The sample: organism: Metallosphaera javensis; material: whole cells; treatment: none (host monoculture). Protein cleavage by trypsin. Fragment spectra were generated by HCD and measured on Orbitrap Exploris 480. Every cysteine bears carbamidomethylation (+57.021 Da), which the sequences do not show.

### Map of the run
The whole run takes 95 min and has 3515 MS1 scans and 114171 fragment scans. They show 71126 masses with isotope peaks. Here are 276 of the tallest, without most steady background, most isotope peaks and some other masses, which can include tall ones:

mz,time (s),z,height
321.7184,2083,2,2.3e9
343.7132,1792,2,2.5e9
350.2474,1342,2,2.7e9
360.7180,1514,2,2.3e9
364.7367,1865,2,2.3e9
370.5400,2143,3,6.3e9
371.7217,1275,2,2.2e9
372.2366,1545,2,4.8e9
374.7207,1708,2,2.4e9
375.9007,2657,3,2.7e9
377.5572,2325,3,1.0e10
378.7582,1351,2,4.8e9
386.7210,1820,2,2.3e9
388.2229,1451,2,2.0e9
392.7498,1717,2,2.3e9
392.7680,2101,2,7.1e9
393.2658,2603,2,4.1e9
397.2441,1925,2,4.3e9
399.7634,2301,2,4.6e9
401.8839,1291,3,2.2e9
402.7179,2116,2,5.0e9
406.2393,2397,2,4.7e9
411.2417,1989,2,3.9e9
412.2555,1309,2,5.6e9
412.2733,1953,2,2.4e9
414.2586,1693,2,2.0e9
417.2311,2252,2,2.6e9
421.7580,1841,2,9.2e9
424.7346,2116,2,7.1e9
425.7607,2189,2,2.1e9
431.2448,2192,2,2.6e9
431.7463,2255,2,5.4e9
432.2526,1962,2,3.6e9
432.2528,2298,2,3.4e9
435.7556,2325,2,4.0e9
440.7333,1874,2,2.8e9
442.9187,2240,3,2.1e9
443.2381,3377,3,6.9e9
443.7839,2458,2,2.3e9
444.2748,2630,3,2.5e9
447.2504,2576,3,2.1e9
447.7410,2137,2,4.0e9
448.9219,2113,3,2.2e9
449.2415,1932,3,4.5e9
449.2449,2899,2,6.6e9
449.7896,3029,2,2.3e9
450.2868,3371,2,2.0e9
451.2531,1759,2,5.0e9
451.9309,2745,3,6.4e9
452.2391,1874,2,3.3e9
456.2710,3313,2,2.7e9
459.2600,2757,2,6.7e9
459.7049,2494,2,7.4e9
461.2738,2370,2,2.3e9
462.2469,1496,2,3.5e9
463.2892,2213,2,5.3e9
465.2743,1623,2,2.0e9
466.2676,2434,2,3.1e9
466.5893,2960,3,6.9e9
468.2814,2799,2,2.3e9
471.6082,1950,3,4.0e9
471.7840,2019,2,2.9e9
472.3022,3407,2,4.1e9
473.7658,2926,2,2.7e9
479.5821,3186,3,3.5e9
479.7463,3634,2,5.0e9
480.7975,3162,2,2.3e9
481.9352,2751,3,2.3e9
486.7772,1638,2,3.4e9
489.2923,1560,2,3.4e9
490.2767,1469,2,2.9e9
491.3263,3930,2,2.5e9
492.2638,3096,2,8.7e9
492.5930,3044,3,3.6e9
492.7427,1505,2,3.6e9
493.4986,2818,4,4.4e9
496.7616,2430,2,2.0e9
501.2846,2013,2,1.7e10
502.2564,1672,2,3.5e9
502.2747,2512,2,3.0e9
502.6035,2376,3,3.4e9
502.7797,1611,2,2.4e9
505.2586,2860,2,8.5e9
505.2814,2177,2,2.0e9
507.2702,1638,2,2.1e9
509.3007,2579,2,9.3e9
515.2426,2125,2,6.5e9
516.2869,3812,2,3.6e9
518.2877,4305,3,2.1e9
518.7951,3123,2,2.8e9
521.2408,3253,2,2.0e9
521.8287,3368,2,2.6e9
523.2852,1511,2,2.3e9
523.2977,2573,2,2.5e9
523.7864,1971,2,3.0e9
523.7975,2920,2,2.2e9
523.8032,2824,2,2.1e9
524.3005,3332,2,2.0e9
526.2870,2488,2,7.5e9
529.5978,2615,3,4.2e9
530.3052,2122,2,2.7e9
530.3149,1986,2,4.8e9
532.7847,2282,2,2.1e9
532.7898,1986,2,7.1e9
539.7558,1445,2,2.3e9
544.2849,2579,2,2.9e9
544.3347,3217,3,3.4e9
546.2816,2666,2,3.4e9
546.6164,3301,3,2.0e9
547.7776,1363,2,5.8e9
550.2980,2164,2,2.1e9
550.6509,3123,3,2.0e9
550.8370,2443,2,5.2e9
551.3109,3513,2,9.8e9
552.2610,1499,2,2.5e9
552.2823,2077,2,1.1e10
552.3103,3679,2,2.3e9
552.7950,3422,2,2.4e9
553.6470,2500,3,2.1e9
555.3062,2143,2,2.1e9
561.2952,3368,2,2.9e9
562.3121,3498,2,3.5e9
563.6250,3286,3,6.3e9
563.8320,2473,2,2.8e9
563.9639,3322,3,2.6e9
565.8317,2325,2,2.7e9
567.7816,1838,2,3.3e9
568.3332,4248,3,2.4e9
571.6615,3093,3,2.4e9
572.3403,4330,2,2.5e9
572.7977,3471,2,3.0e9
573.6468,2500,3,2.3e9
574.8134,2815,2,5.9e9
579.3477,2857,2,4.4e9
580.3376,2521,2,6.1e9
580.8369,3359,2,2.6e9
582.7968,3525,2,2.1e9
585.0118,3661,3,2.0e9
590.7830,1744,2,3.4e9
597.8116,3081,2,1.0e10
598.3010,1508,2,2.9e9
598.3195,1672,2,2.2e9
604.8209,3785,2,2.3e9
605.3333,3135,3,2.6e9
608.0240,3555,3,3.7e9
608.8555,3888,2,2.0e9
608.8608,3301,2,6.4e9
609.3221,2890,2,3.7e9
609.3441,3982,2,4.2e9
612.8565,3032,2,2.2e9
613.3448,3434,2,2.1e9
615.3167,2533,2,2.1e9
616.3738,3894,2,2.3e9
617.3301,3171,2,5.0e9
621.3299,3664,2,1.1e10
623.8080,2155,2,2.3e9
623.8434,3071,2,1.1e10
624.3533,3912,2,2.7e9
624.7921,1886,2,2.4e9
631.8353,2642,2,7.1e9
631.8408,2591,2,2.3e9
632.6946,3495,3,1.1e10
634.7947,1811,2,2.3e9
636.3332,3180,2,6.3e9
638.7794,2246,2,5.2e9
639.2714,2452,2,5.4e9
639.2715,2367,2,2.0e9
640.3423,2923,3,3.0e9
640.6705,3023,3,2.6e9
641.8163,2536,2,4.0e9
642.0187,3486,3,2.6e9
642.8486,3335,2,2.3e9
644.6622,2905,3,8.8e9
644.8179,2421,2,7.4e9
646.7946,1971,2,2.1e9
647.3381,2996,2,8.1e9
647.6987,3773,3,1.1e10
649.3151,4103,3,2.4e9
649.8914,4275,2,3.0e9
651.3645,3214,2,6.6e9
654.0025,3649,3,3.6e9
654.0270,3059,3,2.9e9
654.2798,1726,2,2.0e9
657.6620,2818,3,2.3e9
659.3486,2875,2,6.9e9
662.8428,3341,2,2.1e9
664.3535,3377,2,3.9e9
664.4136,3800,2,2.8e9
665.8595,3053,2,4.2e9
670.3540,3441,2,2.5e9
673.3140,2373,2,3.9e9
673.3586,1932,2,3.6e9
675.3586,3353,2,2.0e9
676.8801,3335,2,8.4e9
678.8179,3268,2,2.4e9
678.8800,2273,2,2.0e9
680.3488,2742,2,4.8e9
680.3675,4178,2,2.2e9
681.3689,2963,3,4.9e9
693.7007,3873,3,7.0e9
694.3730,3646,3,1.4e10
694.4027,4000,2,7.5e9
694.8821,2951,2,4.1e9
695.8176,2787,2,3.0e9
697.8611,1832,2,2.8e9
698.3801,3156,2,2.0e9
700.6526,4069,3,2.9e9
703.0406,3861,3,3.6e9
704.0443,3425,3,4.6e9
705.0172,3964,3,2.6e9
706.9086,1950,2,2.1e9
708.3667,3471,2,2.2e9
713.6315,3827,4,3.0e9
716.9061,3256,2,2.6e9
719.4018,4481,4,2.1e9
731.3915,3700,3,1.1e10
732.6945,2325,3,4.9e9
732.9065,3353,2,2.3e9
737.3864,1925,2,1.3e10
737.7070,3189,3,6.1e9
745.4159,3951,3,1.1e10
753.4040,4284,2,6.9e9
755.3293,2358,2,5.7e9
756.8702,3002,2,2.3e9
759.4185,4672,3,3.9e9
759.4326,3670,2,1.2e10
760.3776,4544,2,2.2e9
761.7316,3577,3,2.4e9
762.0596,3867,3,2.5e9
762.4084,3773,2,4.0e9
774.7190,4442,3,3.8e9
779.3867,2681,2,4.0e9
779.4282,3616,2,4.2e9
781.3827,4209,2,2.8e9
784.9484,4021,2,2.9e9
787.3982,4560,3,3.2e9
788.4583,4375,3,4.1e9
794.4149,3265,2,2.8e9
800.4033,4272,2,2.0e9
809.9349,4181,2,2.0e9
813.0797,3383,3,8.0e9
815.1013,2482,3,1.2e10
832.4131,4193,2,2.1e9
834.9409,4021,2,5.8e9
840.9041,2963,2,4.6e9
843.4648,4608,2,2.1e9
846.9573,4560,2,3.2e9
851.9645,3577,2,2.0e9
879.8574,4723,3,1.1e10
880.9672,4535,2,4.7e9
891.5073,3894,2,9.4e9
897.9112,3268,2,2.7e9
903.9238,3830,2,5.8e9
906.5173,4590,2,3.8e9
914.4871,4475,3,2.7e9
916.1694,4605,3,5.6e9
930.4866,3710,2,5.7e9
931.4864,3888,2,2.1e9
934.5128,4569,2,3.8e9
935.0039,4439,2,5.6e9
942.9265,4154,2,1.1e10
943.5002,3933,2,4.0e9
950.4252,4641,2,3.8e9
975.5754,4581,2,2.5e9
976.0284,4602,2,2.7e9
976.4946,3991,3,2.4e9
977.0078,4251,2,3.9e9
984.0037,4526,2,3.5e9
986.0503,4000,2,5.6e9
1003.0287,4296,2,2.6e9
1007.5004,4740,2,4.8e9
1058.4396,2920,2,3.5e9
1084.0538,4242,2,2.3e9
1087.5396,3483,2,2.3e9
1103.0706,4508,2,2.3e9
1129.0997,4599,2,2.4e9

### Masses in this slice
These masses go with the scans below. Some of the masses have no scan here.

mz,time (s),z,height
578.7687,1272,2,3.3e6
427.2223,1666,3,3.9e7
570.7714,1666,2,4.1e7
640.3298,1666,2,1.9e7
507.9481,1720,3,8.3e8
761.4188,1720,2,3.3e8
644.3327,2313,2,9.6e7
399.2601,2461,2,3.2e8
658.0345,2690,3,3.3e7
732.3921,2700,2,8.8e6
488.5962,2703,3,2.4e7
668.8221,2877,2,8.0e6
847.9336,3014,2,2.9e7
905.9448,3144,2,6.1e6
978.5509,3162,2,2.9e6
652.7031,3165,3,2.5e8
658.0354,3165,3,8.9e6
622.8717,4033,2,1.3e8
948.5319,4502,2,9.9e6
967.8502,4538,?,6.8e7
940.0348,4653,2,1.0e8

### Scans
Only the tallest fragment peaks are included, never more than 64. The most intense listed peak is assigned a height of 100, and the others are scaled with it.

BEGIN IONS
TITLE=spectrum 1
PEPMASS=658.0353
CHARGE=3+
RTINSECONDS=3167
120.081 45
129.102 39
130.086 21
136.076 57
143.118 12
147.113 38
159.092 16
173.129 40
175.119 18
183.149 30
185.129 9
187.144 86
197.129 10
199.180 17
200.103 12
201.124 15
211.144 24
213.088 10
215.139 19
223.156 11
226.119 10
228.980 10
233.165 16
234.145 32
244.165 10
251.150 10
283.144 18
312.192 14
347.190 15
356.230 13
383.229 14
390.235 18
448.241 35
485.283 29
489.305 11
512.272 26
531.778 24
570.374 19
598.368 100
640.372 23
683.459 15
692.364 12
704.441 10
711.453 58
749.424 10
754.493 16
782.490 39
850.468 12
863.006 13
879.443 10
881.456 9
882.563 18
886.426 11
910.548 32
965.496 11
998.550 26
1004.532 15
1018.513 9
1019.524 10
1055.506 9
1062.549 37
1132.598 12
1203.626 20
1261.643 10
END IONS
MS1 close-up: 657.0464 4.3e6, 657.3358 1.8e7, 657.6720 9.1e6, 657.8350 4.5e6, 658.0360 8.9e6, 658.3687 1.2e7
Candidate: RVASAILAQPDM(ox)TLVGVSK - 0.98
Peak labels: 147.113 y1+, 234.145 y2+, 390.235 y4+, 489.305 y5+, 850.468 y8+, 965.496 y9+, 1062.549 y10+, 531.778 y10++, 1261.643 y12+, 485.283 b5+, 598.368 b6+, 711.453 b7+, 356.230 b7++, 782.490 b8+, 910.548 b9+, 129.102 y1-H2O+, 130.086 y1-NH3+, 998.550 y10-CH4SO+, 120.081 b2-NH3++, 570.374 a6+, 683.459 a7+, 754.493 a8+

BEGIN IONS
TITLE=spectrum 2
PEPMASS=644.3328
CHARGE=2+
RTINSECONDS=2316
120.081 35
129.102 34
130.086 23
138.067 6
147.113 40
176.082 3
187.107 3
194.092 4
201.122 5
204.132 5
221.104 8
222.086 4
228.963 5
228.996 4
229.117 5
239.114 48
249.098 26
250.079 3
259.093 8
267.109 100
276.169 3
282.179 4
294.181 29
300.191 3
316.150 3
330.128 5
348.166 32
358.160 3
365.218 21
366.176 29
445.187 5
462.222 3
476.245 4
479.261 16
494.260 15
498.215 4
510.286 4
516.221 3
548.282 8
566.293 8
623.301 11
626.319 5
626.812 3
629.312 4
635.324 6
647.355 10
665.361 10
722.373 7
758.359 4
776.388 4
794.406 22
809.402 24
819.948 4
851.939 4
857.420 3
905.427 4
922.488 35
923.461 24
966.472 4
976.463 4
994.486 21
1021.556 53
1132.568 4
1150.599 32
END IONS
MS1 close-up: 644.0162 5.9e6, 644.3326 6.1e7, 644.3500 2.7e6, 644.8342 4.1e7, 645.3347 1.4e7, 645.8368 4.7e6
Candidate: HEVLSVEEAFK - 0.99
Peak labels: 147.113 y1+, 294.181 y2+, 365.218 y3+, 494.260 y4+, 623.301 y5+, 722.373 y6+, 809.402 y7+, 922.488 y8+, 1021.556 y9+, 1150.599 y10+, 267.109 b2+, 366.176 b3+, 479.261 b4+, 566.293 b5+, 665.361 b6+, 794.406 b7+, 462.222 b8++, 994.486 b9+, 129.102 y1-H2O+, 130.086 y1-NH3+, 276.169 y2-H2O+, 476.245 y4-H2O+, 249.098 b2-H2O+, 348.166 b3-H2O+, 548.282 b5-H2O+, 647.355 b6-H2O+, 776.388 b7-H2O+, 239.114 a2+, 635.324 p-H2O++, 187.107 int(SV), 201.122 int(LS), 229.117 int(EV), 259.093 int(EE), 282.179 int(VLS-H2O), 300.191 int(VLS), 316.150 int(SVE), 330.128 int(EEA), 358.160 int(VEE), 120.081 immonium F

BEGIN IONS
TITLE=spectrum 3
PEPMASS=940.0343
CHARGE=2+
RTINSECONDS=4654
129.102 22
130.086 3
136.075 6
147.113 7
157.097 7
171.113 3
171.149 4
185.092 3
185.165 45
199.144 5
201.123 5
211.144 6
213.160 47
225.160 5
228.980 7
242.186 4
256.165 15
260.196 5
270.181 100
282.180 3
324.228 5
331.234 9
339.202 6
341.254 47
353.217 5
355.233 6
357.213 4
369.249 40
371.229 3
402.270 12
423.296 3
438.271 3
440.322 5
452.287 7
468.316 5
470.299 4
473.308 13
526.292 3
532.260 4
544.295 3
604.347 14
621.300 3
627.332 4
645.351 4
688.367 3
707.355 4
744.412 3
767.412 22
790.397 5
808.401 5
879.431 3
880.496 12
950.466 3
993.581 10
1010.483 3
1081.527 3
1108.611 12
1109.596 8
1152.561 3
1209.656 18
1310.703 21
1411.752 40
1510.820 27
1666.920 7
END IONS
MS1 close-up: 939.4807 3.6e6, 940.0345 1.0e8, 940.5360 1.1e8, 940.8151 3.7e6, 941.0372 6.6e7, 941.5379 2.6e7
Candidate: VLGVVTTTDLLYMAAALK - 0.99
Peak labels: 147.113 y1+, 260.196 y2+, 331.234 y3+, 402.270 y4+, 473.308 y5+, 604.347 y6+, 767.412 y7+, 880.496 y8+, 993.581 y9+, 1108.611 y10+, 1209.656 y11+, 1310.703 y12+, 1411.752 y13+, 1510.820 y14+, 1666.920 y16+, 213.160 b2+, 270.181 b3+, 369.249 b4+, 468.316 b5+, 129.102 y1-H2O+, 130.086 y1-NH3+, 185.165 a2+, 242.186 a3+, 341.254 a4+, 440.322 a5+, 157.097 int(GV), 171.113 int(LG), 171.149 int(VV-CO), 199.144 int(VV), 201.123 int(VT), 256.165 int(GVV), 357.213 int(GVVT), 136.075 immonium Y

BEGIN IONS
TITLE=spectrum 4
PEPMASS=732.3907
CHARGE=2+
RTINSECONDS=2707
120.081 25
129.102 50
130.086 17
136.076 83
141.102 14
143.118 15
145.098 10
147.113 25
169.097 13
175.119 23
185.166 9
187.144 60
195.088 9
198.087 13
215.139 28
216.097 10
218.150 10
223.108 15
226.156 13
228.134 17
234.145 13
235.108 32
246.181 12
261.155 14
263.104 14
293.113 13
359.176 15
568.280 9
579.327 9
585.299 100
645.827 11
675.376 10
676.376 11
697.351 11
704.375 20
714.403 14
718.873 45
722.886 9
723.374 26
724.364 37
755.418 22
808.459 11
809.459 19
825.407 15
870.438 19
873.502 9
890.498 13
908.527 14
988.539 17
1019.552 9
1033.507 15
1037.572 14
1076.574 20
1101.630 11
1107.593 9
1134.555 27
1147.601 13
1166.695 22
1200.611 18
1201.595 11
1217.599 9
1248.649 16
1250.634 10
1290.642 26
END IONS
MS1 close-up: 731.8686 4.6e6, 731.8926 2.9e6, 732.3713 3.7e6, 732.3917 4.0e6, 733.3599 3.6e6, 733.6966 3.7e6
Candidate: GTGFLDGLKVEEAK - 0.90
Peak labels: 147.113 y1+, 218.150 y2+, 873.502 y8+, 216.097 b3+, 988.539 b10+, 129.102 y1-H2O+, 130.086 y1-NH3+, 198.087 b3-H2O+, 120.081 immonium F

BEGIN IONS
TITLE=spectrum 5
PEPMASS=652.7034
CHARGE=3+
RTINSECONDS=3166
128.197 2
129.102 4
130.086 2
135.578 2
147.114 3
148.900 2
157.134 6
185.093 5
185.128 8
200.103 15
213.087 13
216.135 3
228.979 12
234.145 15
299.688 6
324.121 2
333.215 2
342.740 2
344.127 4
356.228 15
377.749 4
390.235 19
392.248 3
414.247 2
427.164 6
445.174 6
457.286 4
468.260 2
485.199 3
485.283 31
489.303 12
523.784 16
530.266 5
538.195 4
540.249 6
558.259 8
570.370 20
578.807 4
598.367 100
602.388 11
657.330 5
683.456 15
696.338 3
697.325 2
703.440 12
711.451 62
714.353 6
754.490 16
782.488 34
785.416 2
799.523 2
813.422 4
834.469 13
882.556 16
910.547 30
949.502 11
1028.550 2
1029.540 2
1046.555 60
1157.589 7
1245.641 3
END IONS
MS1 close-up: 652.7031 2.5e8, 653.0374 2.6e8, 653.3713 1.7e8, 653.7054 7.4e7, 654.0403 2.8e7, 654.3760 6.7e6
Against scan 1, this peptide measures about 16.00 Da lighter. Recurring here: scan 1's b7+, b7++, b8+, b9+, y1+, y2+, y4+ and y5+. Moved by the same mass, divided by the ion's charge: that scan's y8+ to 834.469, y9+ to 949.502, y10+ to 1046.555, y10++ to 523.784, y12+ to 1245.641.
Candidate: RVASAILAQPDMTLVGVSK - 0.99
Peak labels: 147.114 y1+, 234.145 y2+, 333.215 y3+, 390.235 y4+, 489.303 y5+, 602.388 y6+, 703.440 y7+, 834.469 y8+, 949.502 y9+, 1046.555 y10+, 523.784 y10++, 1245.641 y12+, 414.247 b4+, 485.283 b5+, 598.367 b6+, 299.688 b6++, 711.451 b7+, 356.228 b7++, 782.488 b8+, 910.547 b9+, 129.102 y1-H2O+, 130.086 y1-NH3+, 216.135 y2-H2O+, 1028.550 y10-H2O+, 1157.589 y11-NH3+, 578.807 y11-H2O++, 468.260 b5-NH3+, 457.286 a5+, 570.370 a6+, 683.456 a7+, 754.490 a8+, 882.556 a9+, 157.134 int(AI-CO), 185.093 int(PD-CO), 185.128 int(AI), 200.103 int(AQ), 213.087 int(PD), 344.127 int(PDM), 445.174 int(PDMT), 558.259 int(PDMTL), 657.330 int(PDMTLV)

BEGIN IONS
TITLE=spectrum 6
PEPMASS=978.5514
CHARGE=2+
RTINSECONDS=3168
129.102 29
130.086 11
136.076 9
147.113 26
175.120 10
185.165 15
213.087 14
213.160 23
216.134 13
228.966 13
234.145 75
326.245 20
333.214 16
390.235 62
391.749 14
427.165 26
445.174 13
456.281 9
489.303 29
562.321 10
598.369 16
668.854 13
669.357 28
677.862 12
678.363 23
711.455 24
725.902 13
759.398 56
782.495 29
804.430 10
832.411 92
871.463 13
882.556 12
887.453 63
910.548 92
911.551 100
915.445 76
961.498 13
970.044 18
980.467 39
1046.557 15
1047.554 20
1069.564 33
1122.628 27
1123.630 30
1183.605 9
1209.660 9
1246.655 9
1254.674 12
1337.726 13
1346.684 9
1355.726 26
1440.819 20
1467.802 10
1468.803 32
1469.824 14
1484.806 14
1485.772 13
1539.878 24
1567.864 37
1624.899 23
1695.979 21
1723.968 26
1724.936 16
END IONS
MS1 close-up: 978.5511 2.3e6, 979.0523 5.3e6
The same neutral mass as scan 5, in a different charge state and at about the same time. Shared peaks include scan 5's b8+, b9+, y1+, y2+, y3+, y4+, y5+ and y10+.
Candidate: RVASAILAQPDMTLVGVSK - 0.99
Peak labels: 147.113 y1+, 234.145 y2+, 333.214 y3+, 390.235 y4+, 489.303 y5+, 1046.557 y10+, 598.369 b6+, 711.455 b7+, 782.495 b8+, 910.548 b9+, 1122.628 b11+, 677.862 b13++, 1467.802 b14+, 129.102 y1-H2O+, 130.086 y1-NH3+, 216.134 y2-H2O+, 668.854 b13-H2O++, 882.556 a9+, 970.044 p-NH3++, 445.174 int(PDMT), 911.551 b9+ isotope, 1047.554 y10+ isotope, 1123.630 b11+ isotope

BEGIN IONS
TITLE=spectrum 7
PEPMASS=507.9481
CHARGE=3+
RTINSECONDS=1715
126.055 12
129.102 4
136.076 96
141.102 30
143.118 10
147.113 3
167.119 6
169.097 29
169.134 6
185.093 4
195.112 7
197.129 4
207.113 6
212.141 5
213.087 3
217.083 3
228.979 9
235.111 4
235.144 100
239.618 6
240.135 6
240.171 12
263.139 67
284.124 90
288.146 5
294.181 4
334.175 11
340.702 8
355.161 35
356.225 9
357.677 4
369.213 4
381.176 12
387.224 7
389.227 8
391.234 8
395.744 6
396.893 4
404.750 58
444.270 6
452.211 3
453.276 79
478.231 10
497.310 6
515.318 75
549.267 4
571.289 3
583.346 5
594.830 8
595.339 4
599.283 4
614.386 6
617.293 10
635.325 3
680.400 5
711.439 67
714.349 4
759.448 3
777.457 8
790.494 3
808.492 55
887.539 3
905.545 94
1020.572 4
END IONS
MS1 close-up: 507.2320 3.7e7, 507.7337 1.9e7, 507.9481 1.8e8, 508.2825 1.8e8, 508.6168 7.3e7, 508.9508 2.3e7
Candidate: VYAPADPPPVPK(me)EK - 0.65 / VYAPADPPPVPKE(me)K - 0.20
Positional isomers that this scan does not fully resolve.
Peak labels under the best match: 147.113 y1+, 515.318 y4+, 614.386 y5+, 711.439 y6+, 356.225 y6++, 808.492 y7+, 404.750 y7++, 905.545 y8+, 453.276 y8++, 1020.572 y9+, 594.830 y11++, 396.893 y11+++, 263.139 b2+, 334.175 b3+, 617.293 b6+, 714.349 b7+, 129.102 y1-H2O+, 497.310 y4-H2O+, 395.744 y7-H2O++, 887.539 y8-H2O+, 444.270 y8-H2O++, 599.283 b6-H2O+, 235.144 a2+, 141.102 int(AP-CO), 167.119 int(PP-CO), 169.097 int(AP), 169.134 int(PV-CO), 185.093 int(DP-CO), 195.112 int(PP), 197.129 int(PV), 213.087 int(DP), 240.135 int(APA), 240.171 int(PK(me)), 284.124 int(PAD), 294.181 int(PPV), 355.161 int(APAD), 369.213 int(PK(me)E), 381.176 int(PADP), 391.234 int(PPPV), 478.231 int(PADPP), 136.076 immonium Y

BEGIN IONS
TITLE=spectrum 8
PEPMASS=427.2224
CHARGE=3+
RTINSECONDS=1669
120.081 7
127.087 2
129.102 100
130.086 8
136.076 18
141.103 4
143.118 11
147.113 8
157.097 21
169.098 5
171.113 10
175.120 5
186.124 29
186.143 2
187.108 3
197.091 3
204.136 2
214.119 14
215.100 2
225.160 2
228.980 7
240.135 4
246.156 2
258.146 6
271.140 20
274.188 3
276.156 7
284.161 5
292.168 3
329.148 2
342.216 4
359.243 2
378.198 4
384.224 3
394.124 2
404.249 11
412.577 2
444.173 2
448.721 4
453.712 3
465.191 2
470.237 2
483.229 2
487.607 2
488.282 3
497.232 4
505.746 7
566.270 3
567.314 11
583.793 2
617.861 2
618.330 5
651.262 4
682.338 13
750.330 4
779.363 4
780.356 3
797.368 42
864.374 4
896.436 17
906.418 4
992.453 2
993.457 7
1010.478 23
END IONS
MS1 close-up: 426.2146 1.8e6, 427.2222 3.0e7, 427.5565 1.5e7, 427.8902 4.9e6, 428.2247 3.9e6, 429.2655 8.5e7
Candidate: IGVNVDDYKEK - 0.99
Peak labels: 147.113 y1+, 276.156 y2+, 404.249 y3+, 567.314 y4+, 284.161 y4++, 682.338 y5+, 797.368 y6+, 896.436 y7+, 448.721 y7++, 1010.478 y8+, 505.746 y8++, 583.793 y10++, 171.113 b2+, 384.224 b4+, 129.102 y1-H2O+, 130.086 y1-NH3+, 258.146 y2-H2O+, 779.363 y6-H2O+, 993.457 y8-NH3+, 497.232 y8-NH3++, 143.118 a2+, 157.097 int(GV), 186.124 int(VN-CO), 187.108 int(VD-CO), 214.119 int(VN), 215.100 int(VD), 271.140 int(GVN), 292.168 int(YK), 329.148 int(NVD), 394.124 int(DDY), 444.173 int(NVDD), 136.076 immonium Y

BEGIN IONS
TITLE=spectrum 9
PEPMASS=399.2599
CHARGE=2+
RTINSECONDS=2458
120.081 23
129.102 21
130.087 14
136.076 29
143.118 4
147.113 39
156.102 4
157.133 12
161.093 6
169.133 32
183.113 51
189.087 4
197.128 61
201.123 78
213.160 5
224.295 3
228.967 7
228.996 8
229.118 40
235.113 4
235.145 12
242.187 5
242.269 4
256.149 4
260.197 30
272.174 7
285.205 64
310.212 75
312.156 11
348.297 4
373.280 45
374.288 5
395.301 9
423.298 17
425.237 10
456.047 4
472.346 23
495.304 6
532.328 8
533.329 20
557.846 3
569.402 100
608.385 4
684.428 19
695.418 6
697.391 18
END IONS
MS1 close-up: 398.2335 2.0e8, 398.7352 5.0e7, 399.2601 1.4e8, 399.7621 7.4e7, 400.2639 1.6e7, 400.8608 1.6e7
Candidate: LDPVLLK - 0.99
Peak labels: 147.113 y1+, 260.197 y2+, 373.280 y3+, 472.346 y4+, 569.402 y5+, 285.205 y5++, 684.428 y6+, 229.118 b2+, 425.237 b4+, 129.102 y1-H2O+, 130.087 y1-NH3+, 242.187 y2-H2O+, 201.123 a2+, 169.133 int(PV-CO), 197.128 int(PV), 213.160 int(VL), 310.212 int(PVL), 312.156 int(DPV), 423.298 int(PVLL)

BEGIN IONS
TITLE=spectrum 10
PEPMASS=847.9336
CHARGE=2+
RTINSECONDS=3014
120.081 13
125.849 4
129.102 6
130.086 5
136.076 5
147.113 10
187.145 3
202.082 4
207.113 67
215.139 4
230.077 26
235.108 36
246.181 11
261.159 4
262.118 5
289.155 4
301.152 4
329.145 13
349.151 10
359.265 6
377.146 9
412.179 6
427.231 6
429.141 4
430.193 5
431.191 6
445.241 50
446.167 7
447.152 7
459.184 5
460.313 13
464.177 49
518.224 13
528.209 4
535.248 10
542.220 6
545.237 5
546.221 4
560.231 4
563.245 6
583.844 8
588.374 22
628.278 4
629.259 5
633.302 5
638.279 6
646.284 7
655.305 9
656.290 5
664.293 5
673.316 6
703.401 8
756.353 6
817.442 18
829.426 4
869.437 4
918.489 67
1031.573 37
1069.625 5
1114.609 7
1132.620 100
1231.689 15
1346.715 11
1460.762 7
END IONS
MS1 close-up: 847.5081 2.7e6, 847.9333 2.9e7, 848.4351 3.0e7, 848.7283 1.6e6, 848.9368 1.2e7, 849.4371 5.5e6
Candidate: SFNDVTITNDGATIVK - 0.99
Peak labels: 147.113 y1+, 246.181 y2+, 359.265 y3+, 460.313 y4+, 588.374 y6+, 703.401 y7+, 817.442 y8+, 918.489 y9+, 1031.573 y10+, 1132.620 y11+, 1231.689 y12+, 1346.715 y13+, 1460.762 y14+, 235.108 b2+, 349.151 b3+, 464.177 b4+, 563.245 b5+, 664.293 b6+, 129.102 y1-H2O+, 130.086 y1-NH3+, 1114.609 y11-H2O+, 446.167 b4-H2O+, 447.152 b4-NH3+, 545.237 b5-H2O+, 546.221 b5-NH3+, 646.284 b6-H2O+, 207.113 a2+, 535.248 a5+, 187.145 int(TI-CO), 202.082 int(ND-CO), 215.139 int(TI), 230.077 int(ND), 262.118 int(FN), 329.145 int(NDV), 377.146 int(FND), 430.193 int(NDVT), 120.081 immonium F

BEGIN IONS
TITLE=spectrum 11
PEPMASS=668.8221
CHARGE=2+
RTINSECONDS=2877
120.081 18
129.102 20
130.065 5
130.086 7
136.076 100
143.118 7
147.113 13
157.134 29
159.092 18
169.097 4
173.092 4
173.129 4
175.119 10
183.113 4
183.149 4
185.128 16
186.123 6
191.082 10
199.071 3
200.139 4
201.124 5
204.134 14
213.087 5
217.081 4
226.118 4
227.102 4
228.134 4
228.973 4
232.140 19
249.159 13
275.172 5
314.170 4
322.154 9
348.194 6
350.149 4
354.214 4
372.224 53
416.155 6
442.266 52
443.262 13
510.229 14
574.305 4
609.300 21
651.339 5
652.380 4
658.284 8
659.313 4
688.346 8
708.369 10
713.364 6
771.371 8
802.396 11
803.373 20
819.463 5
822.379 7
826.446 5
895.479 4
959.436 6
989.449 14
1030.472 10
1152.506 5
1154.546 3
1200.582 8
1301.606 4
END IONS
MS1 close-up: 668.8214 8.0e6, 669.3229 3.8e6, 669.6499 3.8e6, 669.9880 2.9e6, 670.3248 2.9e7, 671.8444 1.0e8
Candidate: ALYWDNMAPAGK - 0.99
Peak labels: 147.113 y1+, 204.134 y2+, 275.172 y3+, 372.224 y4+, 443.262 y5+, 574.305 y6+, 688.346 y7+, 803.373 y8+, 989.449 y9+, 1152.506 y10+, 185.128 b2+, 348.194 b3+, 129.102 y1-H2O+, 130.086 y1-NH3+, 186.123 y2-H2O+, 354.214 y4-H2O+, 157.134 a2+, 169.097 int(AP), 226.118 int(PAG), 322.154 int(YW-CO), 350.149 int(YW), 416.155 int(WDN), 136.076 immonium Y, 159.092 immonium W

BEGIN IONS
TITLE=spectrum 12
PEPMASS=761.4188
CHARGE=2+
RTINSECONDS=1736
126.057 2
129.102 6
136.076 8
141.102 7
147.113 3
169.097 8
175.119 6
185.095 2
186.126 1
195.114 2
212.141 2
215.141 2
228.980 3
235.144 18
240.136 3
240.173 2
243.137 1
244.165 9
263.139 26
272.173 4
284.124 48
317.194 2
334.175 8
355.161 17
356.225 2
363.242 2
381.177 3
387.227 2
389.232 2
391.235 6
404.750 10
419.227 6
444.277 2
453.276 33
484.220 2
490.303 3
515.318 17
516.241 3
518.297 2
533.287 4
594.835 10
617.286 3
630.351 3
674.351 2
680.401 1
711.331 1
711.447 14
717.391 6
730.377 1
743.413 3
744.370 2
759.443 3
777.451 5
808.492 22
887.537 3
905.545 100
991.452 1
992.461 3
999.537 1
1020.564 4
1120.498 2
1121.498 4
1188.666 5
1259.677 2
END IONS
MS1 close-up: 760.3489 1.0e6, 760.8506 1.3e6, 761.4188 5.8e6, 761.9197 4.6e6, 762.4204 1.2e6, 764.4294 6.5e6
Candidate: VYAPADPPPVPK(me)EK - 0.65 / VYAPADPPPVPKE(me)K - 0.20
Positional isomers that this scan does not fully resolve.
Peak labels under the best match: 147.113 y1+, 515.318 y4+, 808.492 y7+, 404.750 y7++, 905.545 y8+, 453.276 y8++, 1020.564 y9+, 1188.666 y11+, 594.835 y11++, 630.351 y12++, 263.139 b2+, 334.175 b3+, 617.286 b6+, 129.102 y1-H2O+, 887.537 y8-H2O+, 235.144 a2+, 141.102 int(AP-CO), 169.097 int(AP), 195.114 int(PP), 240.136 int(APA), 240.173 int(PK(me)), 284.124 int(PAD), 355.161 int(APAD), 381.177 int(PADP), 391.235 int(PPPV), 136.076 immonium Y

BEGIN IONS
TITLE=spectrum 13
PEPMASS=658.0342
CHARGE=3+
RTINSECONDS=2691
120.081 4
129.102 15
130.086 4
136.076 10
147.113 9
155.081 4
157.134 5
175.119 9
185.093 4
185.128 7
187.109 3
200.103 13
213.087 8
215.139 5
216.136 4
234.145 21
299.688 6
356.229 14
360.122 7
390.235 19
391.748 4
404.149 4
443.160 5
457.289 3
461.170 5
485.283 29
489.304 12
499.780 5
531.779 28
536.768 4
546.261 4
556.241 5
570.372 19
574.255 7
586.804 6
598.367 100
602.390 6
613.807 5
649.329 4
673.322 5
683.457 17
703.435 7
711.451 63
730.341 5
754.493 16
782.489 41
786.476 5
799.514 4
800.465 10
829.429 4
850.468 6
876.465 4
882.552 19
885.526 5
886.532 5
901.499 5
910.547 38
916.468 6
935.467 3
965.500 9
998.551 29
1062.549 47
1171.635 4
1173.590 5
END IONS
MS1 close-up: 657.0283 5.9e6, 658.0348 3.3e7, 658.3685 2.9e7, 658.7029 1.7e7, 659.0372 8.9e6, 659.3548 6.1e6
The same precursor as scan 1, but 8 min earlier. The peaks in common include that scan's y1+, y2+, y4+, y5+, y8+, y9+, y10+ and y10++.
Candidate: RVASAILAQPDM(ox)TLVGVSK - 0.99
Peak labels: 147.113 y1+, 234.145 y2+, 390.235 y4+, 489.304 y5+, 602.390 y6+, 703.435 y7+, 850.468 y8+, 965.500 y9+, 1062.549 y10+, 531.779 y10++, 485.283 b5+, 598.367 b6+, 299.688 b6++, 711.451 b7+, 356.229 b7++, 782.489 b8+, 391.748 b8++, 910.547 b9+, 129.102 y1-H2O+, 130.086 y1-NH3+, 216.136 y2-H2O+, 187.109 y4-NH3++, 786.476 y8-CH4SO+, 901.499 y9-CH4SO+, 998.551 y10-CH4SO+, 499.780 y10-CH4SO++, 1173.590 y11-NH3+, 586.804 y11-H2O++, 120.081 b2-NH3++, 457.289 a5+, 570.372 a6+, 683.457 a7+, 754.493 a8+, 882.552 a9+, 157.134 int(AI-CO), 185.093 int(PD-CO), 185.128 int(AI), 200.103 int(AQ), 213.087 int(PD), 215.139 int(TL), 360.122 int(PDM(ox)), 461.170 int(PDM(ox)T), 574.255 int(PDM(ox)TL), 673.322 int(PDM(ox)TLV)

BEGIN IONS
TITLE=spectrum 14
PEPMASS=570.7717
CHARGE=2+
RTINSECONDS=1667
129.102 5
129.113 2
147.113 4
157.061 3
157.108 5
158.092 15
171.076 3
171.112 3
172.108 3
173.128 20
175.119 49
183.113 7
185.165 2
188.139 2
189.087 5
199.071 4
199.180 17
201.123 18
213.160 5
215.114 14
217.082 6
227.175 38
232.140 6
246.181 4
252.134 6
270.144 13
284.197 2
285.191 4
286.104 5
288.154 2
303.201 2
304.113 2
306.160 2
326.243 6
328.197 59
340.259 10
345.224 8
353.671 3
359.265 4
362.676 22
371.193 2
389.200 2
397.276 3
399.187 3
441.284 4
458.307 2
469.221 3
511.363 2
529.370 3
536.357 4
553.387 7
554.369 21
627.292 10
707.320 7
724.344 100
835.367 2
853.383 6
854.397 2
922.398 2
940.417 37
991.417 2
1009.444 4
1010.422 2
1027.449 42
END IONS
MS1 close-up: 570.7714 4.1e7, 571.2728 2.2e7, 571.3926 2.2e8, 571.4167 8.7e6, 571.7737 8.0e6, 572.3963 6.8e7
Candidate: ISSEPGTYMR - 0.99
Peak labels: 175.119 y1+, 306.160 y2+, 469.221 y3+, 627.292 y5+, 724.344 y6+, 362.676 y6++, 853.383 y7+, 940.417 y8+, 1027.449 y9+, 201.123 b2+, 288.154 b3+, 157.108 y1-H2O+, 158.092 y1-NH3+, 707.320 y6-NH3+, 353.671 y6-H2O++, 922.398 y8-H2O+, 1009.444 y9-H2O+, 1010.422 y9-NH3+, 183.113 b2-H2O+, 270.144 b3-H2O+, 399.187 b4-H2O+, 173.128 a2+, 189.087 int(SE-CO), 199.071 int(SE-H2O), 217.082 int(SE), 286.104 int(SSE-H2O), 304.113 int(SSE), 129.113 immonium R

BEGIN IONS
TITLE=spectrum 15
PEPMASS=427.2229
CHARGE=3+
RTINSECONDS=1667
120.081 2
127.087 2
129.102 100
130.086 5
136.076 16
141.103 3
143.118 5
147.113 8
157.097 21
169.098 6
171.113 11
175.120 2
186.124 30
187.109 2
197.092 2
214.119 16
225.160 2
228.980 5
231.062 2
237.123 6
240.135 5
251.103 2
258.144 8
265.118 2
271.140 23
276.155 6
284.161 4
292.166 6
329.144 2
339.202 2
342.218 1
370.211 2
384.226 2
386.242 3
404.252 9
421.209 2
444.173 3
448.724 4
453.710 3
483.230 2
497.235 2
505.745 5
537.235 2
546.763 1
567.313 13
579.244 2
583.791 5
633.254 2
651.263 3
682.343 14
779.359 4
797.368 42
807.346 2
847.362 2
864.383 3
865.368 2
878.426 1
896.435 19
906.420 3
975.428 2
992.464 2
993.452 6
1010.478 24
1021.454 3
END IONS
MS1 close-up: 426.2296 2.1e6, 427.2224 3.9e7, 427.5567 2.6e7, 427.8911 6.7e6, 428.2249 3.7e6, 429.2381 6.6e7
Same precursor as scan 8 and at about the same time. Shared peaks include that scan's y4++, y5+, y6+, y7+, y7++, y8+, y8++ and y10++.
Candidate: IGVNVDDYKEK - 0.99
Peak labels: 147.113 y1+, 276.155 y2+, 404.252 y3+, 567.313 y4+, 284.161 y4++, 682.343 y5+, 797.368 y6+, 896.435 y7+, 448.724 y7++, 1010.478 y8+, 505.745 y8++, 583.791 y10++, 171.113 b2+, 384.226 b4+, 129.102 y1-H2O+, 130.086 y1-NH3+, 258.144 y2-H2O+, 386.242 y3-H2O+, 779.359 y6-H2O+, 878.426 y7-H2O+, 992.464 y8-H2O+, 993.452 y8-NH3+, 497.235 y8-NH3++, 546.763 y9-NH3++, 143.118 a2+, 157.097 int(GV), 186.124 int(VN-CO), 214.119 int(VN), 231.062 int(DD), 271.140 int(GVN), 292.166 int(YK), 329.144 int(NVD), 370.211 int(GVNV), 421.209 int(YKE), 444.173 int(NVDD), 136.076 immonium Y

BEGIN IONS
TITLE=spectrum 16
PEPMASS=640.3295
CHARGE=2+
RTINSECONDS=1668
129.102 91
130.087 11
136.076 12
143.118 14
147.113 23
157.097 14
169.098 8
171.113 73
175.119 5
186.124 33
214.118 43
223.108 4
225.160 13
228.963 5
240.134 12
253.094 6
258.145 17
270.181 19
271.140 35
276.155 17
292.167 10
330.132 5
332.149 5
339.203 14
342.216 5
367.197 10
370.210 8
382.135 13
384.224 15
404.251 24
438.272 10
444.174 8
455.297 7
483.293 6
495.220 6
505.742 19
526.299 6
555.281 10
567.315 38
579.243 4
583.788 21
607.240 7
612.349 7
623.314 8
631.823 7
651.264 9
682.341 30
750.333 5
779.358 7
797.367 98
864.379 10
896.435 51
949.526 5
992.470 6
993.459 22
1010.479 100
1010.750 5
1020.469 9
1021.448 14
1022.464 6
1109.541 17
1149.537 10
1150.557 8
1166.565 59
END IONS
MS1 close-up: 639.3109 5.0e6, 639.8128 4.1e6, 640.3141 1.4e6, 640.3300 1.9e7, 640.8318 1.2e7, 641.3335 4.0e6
The same neutral mass as scan 8, at another charge and at about the same time. The peaks in common include scan 8's y3+, y4+, y5+, y6+, y7+, y8+, y8++ and y10++.
Candidate: IGVNVDDYKEK - 0.99
Peak labels: 147.113 y1+, 276.155 y2+, 404.251 y3+, 567.315 y4+, 682.341 y5+, 797.367 y6+, 896.435 y7+, 1010.479 y8+, 505.742 y8++, 1109.541 y9+, 555.281 y9++, 1166.565 y10+, 583.788 y10++, 171.113 b2+, 270.181 b3+, 384.224 b4+, 483.293 b5+, 129.102 y1-H2O+, 130.087 y1-NH3+, 258.145 y2-H2O+, 779.358 y6-H2O+, 992.470 y8-H2O+, 993.459 y8-NH3+, 1149.537 y10-NH3+, 367.197 b4-NH3+, 143.118 a2+, 455.297 a5+, 631.823 p-NH3++, 157.097 int(GV), 186.124 int(VN-CO), 214.118 int(VN), 271.140 int(GVN), 292.167 int(YK), 330.132 int(VDD), 370.210 int(GVNV), 444.174 int(NVDD), 136.076 immonium Y

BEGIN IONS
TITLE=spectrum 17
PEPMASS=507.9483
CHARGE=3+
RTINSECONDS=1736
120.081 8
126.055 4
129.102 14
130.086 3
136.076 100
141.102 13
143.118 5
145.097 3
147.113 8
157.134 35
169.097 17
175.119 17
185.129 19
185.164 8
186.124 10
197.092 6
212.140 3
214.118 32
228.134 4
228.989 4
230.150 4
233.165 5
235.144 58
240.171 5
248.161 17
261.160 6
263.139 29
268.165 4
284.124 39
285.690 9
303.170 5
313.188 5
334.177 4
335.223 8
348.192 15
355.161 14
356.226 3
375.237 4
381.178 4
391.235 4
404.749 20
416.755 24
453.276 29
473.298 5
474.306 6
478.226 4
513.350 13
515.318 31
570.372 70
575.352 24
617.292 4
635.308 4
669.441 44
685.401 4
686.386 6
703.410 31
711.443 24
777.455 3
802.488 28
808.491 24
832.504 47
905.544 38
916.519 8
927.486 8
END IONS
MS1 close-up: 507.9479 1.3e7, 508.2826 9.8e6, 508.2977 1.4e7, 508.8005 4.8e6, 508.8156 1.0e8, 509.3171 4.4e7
Candidate: VYAPADPPPVPK(me)EK - 0.65 / VYAPADPPPVPKE(me)K - 0.20
Positional isomers that this scan does not fully resolve.
Peak labels under the best match: 147.113 y1+, 515.318 y4+, 711.443 y6+, 356.226 y6++, 808.491 y7+, 404.749 y7++, 905.544 y8+, 453.276 y8++, 263.139 b2+, 334.177 b3+, 617.292 b6+, 129.102 y1-H2O+, 130.086 y1-NH3+, 235.144 a2+, 284.124 int(PAD), 355.161 int(APAD), 381.178 int(PADP), 391.235 int(PPPV), 478.226 int(PADPP), 136.076 immonium Y

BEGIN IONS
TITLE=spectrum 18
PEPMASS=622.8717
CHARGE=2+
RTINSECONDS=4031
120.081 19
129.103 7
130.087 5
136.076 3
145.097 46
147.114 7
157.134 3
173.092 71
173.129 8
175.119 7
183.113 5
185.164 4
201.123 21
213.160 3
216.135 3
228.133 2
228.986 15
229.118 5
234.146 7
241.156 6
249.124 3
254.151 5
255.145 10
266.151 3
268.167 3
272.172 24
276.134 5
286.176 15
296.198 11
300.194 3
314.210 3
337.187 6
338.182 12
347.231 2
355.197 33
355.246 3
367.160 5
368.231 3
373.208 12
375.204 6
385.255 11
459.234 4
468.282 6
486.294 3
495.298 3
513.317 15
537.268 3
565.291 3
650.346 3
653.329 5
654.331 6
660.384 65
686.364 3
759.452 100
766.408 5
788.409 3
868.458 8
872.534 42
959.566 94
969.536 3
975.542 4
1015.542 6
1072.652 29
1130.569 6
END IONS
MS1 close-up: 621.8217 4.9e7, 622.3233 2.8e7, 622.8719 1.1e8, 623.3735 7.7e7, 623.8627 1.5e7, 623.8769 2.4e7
Candidate: TALSIVFQIPR - 0.99
Peak labels: 175.119 y1+, 272.172 y2+, 385.255 y3+, 513.317 y4+, 660.384 y5+, 759.452 y6+, 872.534 y7+, 959.566 y8+, 1072.652 y9+, 173.092 b2+, 286.176 b3+, 373.208 b4+, 486.294 b5+, 255.145 y2-NH3+, 368.231 y3-NH3+, 268.167 b3-H2O+, 355.197 b4-H2O+, 468.282 b5-H2O+, 145.097 a2+, 173.129 int(LS-CO), 183.113 int(LS-H2O), 185.164 int(IV-CO), 201.123 int(LS), 213.160 int(IV), 276.134 int(FQ), 296.198 int(LSI-H2O), 300.194 int(SIV), 314.210 int(LSI), 375.204 int(VFQ), 120.081 immonium F

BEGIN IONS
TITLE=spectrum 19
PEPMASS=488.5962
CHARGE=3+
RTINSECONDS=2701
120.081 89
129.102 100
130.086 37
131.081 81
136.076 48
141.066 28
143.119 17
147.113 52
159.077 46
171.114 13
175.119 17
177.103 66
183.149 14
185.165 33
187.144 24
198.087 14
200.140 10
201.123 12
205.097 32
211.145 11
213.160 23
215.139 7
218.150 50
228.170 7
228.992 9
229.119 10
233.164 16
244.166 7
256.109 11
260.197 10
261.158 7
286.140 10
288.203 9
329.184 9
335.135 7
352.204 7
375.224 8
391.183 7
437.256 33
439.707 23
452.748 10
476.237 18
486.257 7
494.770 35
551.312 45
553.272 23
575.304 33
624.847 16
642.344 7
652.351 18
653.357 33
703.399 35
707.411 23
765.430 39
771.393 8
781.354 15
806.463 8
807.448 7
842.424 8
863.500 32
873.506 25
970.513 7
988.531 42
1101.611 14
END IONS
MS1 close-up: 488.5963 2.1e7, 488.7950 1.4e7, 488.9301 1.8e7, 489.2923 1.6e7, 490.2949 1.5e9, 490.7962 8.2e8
The same neutral mass as scan 4, in a different charge state and at about the same time. Shared peaks include scan 4's y1+, y2+ and y8+.
Candidate: GTGFLDGLKVEEAK - 0.99
Peak labels: 147.113 y1+, 218.150 y2+, 476.237 y4+, 575.304 y5+, 703.399 y6+, 352.204 y6++, 873.506 y8+, 437.256 y8++, 1101.611 y10+, 551.312 y10++, 624.847 y11++, 653.357 y12++, 159.077 b2+, 129.102 y1-H2O+, 130.086 y1-NH3+, 200.140 y2-H2O+, 201.123 y2-NH3+, 329.184 y3-H2O+, 970.513 y9-H2O+, 141.066 b2-H2O+, 198.087 b3-H2O+, 131.081 a2+, 143.119 int(GL-CO), 171.114 int(GL), 177.103 int(GF-CO), 205.097 int(GF), 228.170 int(KV), 229.119 int(LD), 233.164 int(FL-CO), 261.158 int(FL), 286.140 int(LDG), 486.257 int(KVEE), 120.081 immonium F

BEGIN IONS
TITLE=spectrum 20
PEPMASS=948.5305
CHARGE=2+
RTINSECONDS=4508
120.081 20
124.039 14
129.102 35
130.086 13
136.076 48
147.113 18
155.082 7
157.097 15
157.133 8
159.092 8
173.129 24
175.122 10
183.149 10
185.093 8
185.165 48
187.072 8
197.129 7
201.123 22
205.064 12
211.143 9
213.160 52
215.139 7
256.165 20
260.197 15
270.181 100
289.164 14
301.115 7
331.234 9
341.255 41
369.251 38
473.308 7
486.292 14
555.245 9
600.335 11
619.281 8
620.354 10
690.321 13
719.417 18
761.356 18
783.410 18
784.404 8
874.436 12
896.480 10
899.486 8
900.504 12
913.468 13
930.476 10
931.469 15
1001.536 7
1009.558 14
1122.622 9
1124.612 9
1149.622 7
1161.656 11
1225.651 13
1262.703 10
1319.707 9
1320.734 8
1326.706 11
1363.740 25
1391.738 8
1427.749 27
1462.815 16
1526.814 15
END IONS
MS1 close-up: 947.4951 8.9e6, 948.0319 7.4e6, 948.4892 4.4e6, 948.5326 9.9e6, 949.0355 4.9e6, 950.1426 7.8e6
Candidate: VLGVVTTTDLLYM(ox)AAALK isolated at M+1 - 0.99
Peak labels: 147.113 y1+, 260.197 y2+, 331.234 y3+, 473.308 y5+, 620.354 y6+, 783.410 y7+, 896.480 y8+, 1124.612 y10+, 1225.651 y11+, 1326.706 y12+, 1427.749 y13+, 1526.814 y14+, 213.160 b2+, 270.181 b3+, 369.251 b4+, 129.102 y1-H2O+, 130.086 y1-NH3+, 1161.656 y11-CH4SO+, 1262.703 y12-CH4SO+, 1363.740 y13-CH4SO+, 1462.815 y14-CH4SO+, 185.165 a2+, 341.255 a4+, 157.097 int(GV), 173.129 int(VT-CO), 201.123 int(VT), 256.165 int(GVV), 136.076 immonium Y

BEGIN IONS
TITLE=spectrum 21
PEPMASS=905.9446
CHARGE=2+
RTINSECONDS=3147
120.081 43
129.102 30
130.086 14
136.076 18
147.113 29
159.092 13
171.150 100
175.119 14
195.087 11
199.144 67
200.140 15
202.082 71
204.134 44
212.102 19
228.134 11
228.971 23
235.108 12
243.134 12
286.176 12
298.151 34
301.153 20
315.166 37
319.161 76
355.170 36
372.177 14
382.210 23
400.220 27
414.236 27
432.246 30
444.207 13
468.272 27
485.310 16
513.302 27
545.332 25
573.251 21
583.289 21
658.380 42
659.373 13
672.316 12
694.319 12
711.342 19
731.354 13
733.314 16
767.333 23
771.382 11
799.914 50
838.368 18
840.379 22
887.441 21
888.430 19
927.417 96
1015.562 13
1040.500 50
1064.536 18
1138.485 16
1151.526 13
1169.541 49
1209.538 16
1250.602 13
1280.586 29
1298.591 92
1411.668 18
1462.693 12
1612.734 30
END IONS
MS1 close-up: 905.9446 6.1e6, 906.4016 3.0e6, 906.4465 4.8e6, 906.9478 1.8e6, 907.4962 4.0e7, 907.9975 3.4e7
Candidate: VVSNIEEISEQDLGHAA - 0.99
Peak labels: 298.151 y3+, 355.170 y4+, 583.289 y6+, 711.342 y7+, 840.379 y8+, 927.417 y9+, 1040.500 y10+, 1169.541 y11+, 1298.591 y12+, 1411.668 y13+, 1612.734 y15+, 199.144 b2+, 286.176 b3+, 400.220 b4+, 513.302 b5+, 771.382 b7+, 694.319 y7-NH3+, 1151.526 y11-H2O+, 1280.586 y12-H2O+, 382.210 b4-H2O+, 171.150 a2+, 485.310 a5+, 195.087 int(GH), 200.140 int(NI-CO), 202.082 int(SN), 228.134 int(NI), 243.134 int(IE), 301.153 int(VSN), 315.166 int(SNI), 372.177 int(IEE), 414.236 int(VSNI), 444.207 int(SNIE)

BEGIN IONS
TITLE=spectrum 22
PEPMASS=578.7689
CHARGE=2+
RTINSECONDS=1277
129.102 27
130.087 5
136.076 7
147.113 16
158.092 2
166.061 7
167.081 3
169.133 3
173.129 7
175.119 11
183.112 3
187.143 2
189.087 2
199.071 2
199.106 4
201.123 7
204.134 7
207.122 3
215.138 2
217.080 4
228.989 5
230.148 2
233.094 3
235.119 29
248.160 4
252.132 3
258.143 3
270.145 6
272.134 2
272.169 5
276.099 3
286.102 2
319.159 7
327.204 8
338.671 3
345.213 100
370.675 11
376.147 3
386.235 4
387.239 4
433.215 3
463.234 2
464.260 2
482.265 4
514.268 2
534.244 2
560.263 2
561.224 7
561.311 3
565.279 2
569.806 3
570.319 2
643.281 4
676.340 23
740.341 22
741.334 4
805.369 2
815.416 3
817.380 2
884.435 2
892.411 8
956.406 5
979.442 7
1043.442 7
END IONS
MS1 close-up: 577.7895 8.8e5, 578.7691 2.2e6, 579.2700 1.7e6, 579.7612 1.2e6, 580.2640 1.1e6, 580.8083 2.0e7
Compared with scan 14, this peptide measures about 15.99 Da heavier. The peaks in common include that scan's b2+ and y1+. Moved by the same mass, divided by the ion's charge: that scan's y5+ to 643.281, y6+ to 740.341, y6++ to 370.675, y8+ to 956.406, y9+ to 1043.442.
Candidate: ISSEPGTYM(ox)R - 0.99
Peak labels: 175.119 y1+, 643.281 y5+, 740.341 y6+, 370.675 y6++, 956.406 y8+, 1043.442 y9+, 201.123 b2+, 158.092 y1-NH3+, 676.340 y6-CH4SO+, 338.671 y6-CH4SO++, 892.411 y8-CH4SO+, 979.442 y9-CH4SO+, 183.112 b2-H2O+, 270.145 b3-H2O+, 817.380 b8-H2O+, 173.129 a2+, 136.076 immonium Y

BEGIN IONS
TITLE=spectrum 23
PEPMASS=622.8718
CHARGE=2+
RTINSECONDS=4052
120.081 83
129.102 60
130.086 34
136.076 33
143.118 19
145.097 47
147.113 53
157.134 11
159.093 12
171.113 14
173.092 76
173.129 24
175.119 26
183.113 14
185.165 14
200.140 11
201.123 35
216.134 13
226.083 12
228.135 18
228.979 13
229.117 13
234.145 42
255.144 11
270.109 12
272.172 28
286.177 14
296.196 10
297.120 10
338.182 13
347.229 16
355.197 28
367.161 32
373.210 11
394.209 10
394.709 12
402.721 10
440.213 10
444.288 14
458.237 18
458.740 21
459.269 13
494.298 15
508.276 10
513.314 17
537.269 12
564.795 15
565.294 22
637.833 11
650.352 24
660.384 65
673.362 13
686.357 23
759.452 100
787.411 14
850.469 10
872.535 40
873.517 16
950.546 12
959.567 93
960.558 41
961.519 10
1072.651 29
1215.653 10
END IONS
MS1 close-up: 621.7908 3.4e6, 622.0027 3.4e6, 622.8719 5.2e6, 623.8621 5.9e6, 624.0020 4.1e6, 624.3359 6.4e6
Same precursor as scan 18 and at about the same time. The peaks in common include scan 18's y1+, y2+, y4+, y5+, y6+, y7+, y8+ and y9+.
Candidate: TALSIVFQIPR - 0.99
Peak labels: 175.119 y1+, 272.172 y2+, 513.314 y4+, 660.384 y5+, 759.452 y6+, 872.535 y7+, 959.567 y8+, 1072.651 y9+, 173.092 b2+, 286.177 b3+, 373.210 b4+, 255.144 y2-NH3+, 355.197 b4-H2O+, 145.097 a2+, 173.129 int(LS-CO), 183.113 int(LS-H2O), 201.123 int(LS), 120.081 immonium F

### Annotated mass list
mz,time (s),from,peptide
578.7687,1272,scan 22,ISSEPGTYM(ox)R
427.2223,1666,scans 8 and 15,IGVNVDDYKEK
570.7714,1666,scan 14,ISSEPGTYMR
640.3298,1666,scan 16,IGVNVDDYKEK
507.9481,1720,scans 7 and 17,VYAPADPPPVPK(me)EK (site uncertain)
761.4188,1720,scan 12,VYAPADPPPVPK(me)EK (site uncertain)
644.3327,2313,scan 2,HEVLSVEEAFK
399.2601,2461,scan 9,LDPVLLK
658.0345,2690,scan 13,RVASAILAQPDM(ox)TLVGVSK
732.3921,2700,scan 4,GTGFLDGLKVEEAK
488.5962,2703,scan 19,GTGFLDGLKVEEAK
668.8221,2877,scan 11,ALYWDNMAPAGK
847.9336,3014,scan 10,SFNDVTITNDGATIVK
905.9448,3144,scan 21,VVSNIEEISEQDLGHAA
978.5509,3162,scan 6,RVASAILAQPDMTLVGVSK
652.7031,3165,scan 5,RVASAILAQPDMTLVGVSK
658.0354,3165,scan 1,RVASAILAQPDM(ox)TLVGVSK
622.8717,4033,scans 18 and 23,TALSIVFQIPR
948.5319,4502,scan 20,VLGVVTTTDLLYM(ox)AAALK isolated at M+1
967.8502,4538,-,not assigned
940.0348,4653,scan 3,VLGVVTTTDLLYMAAALK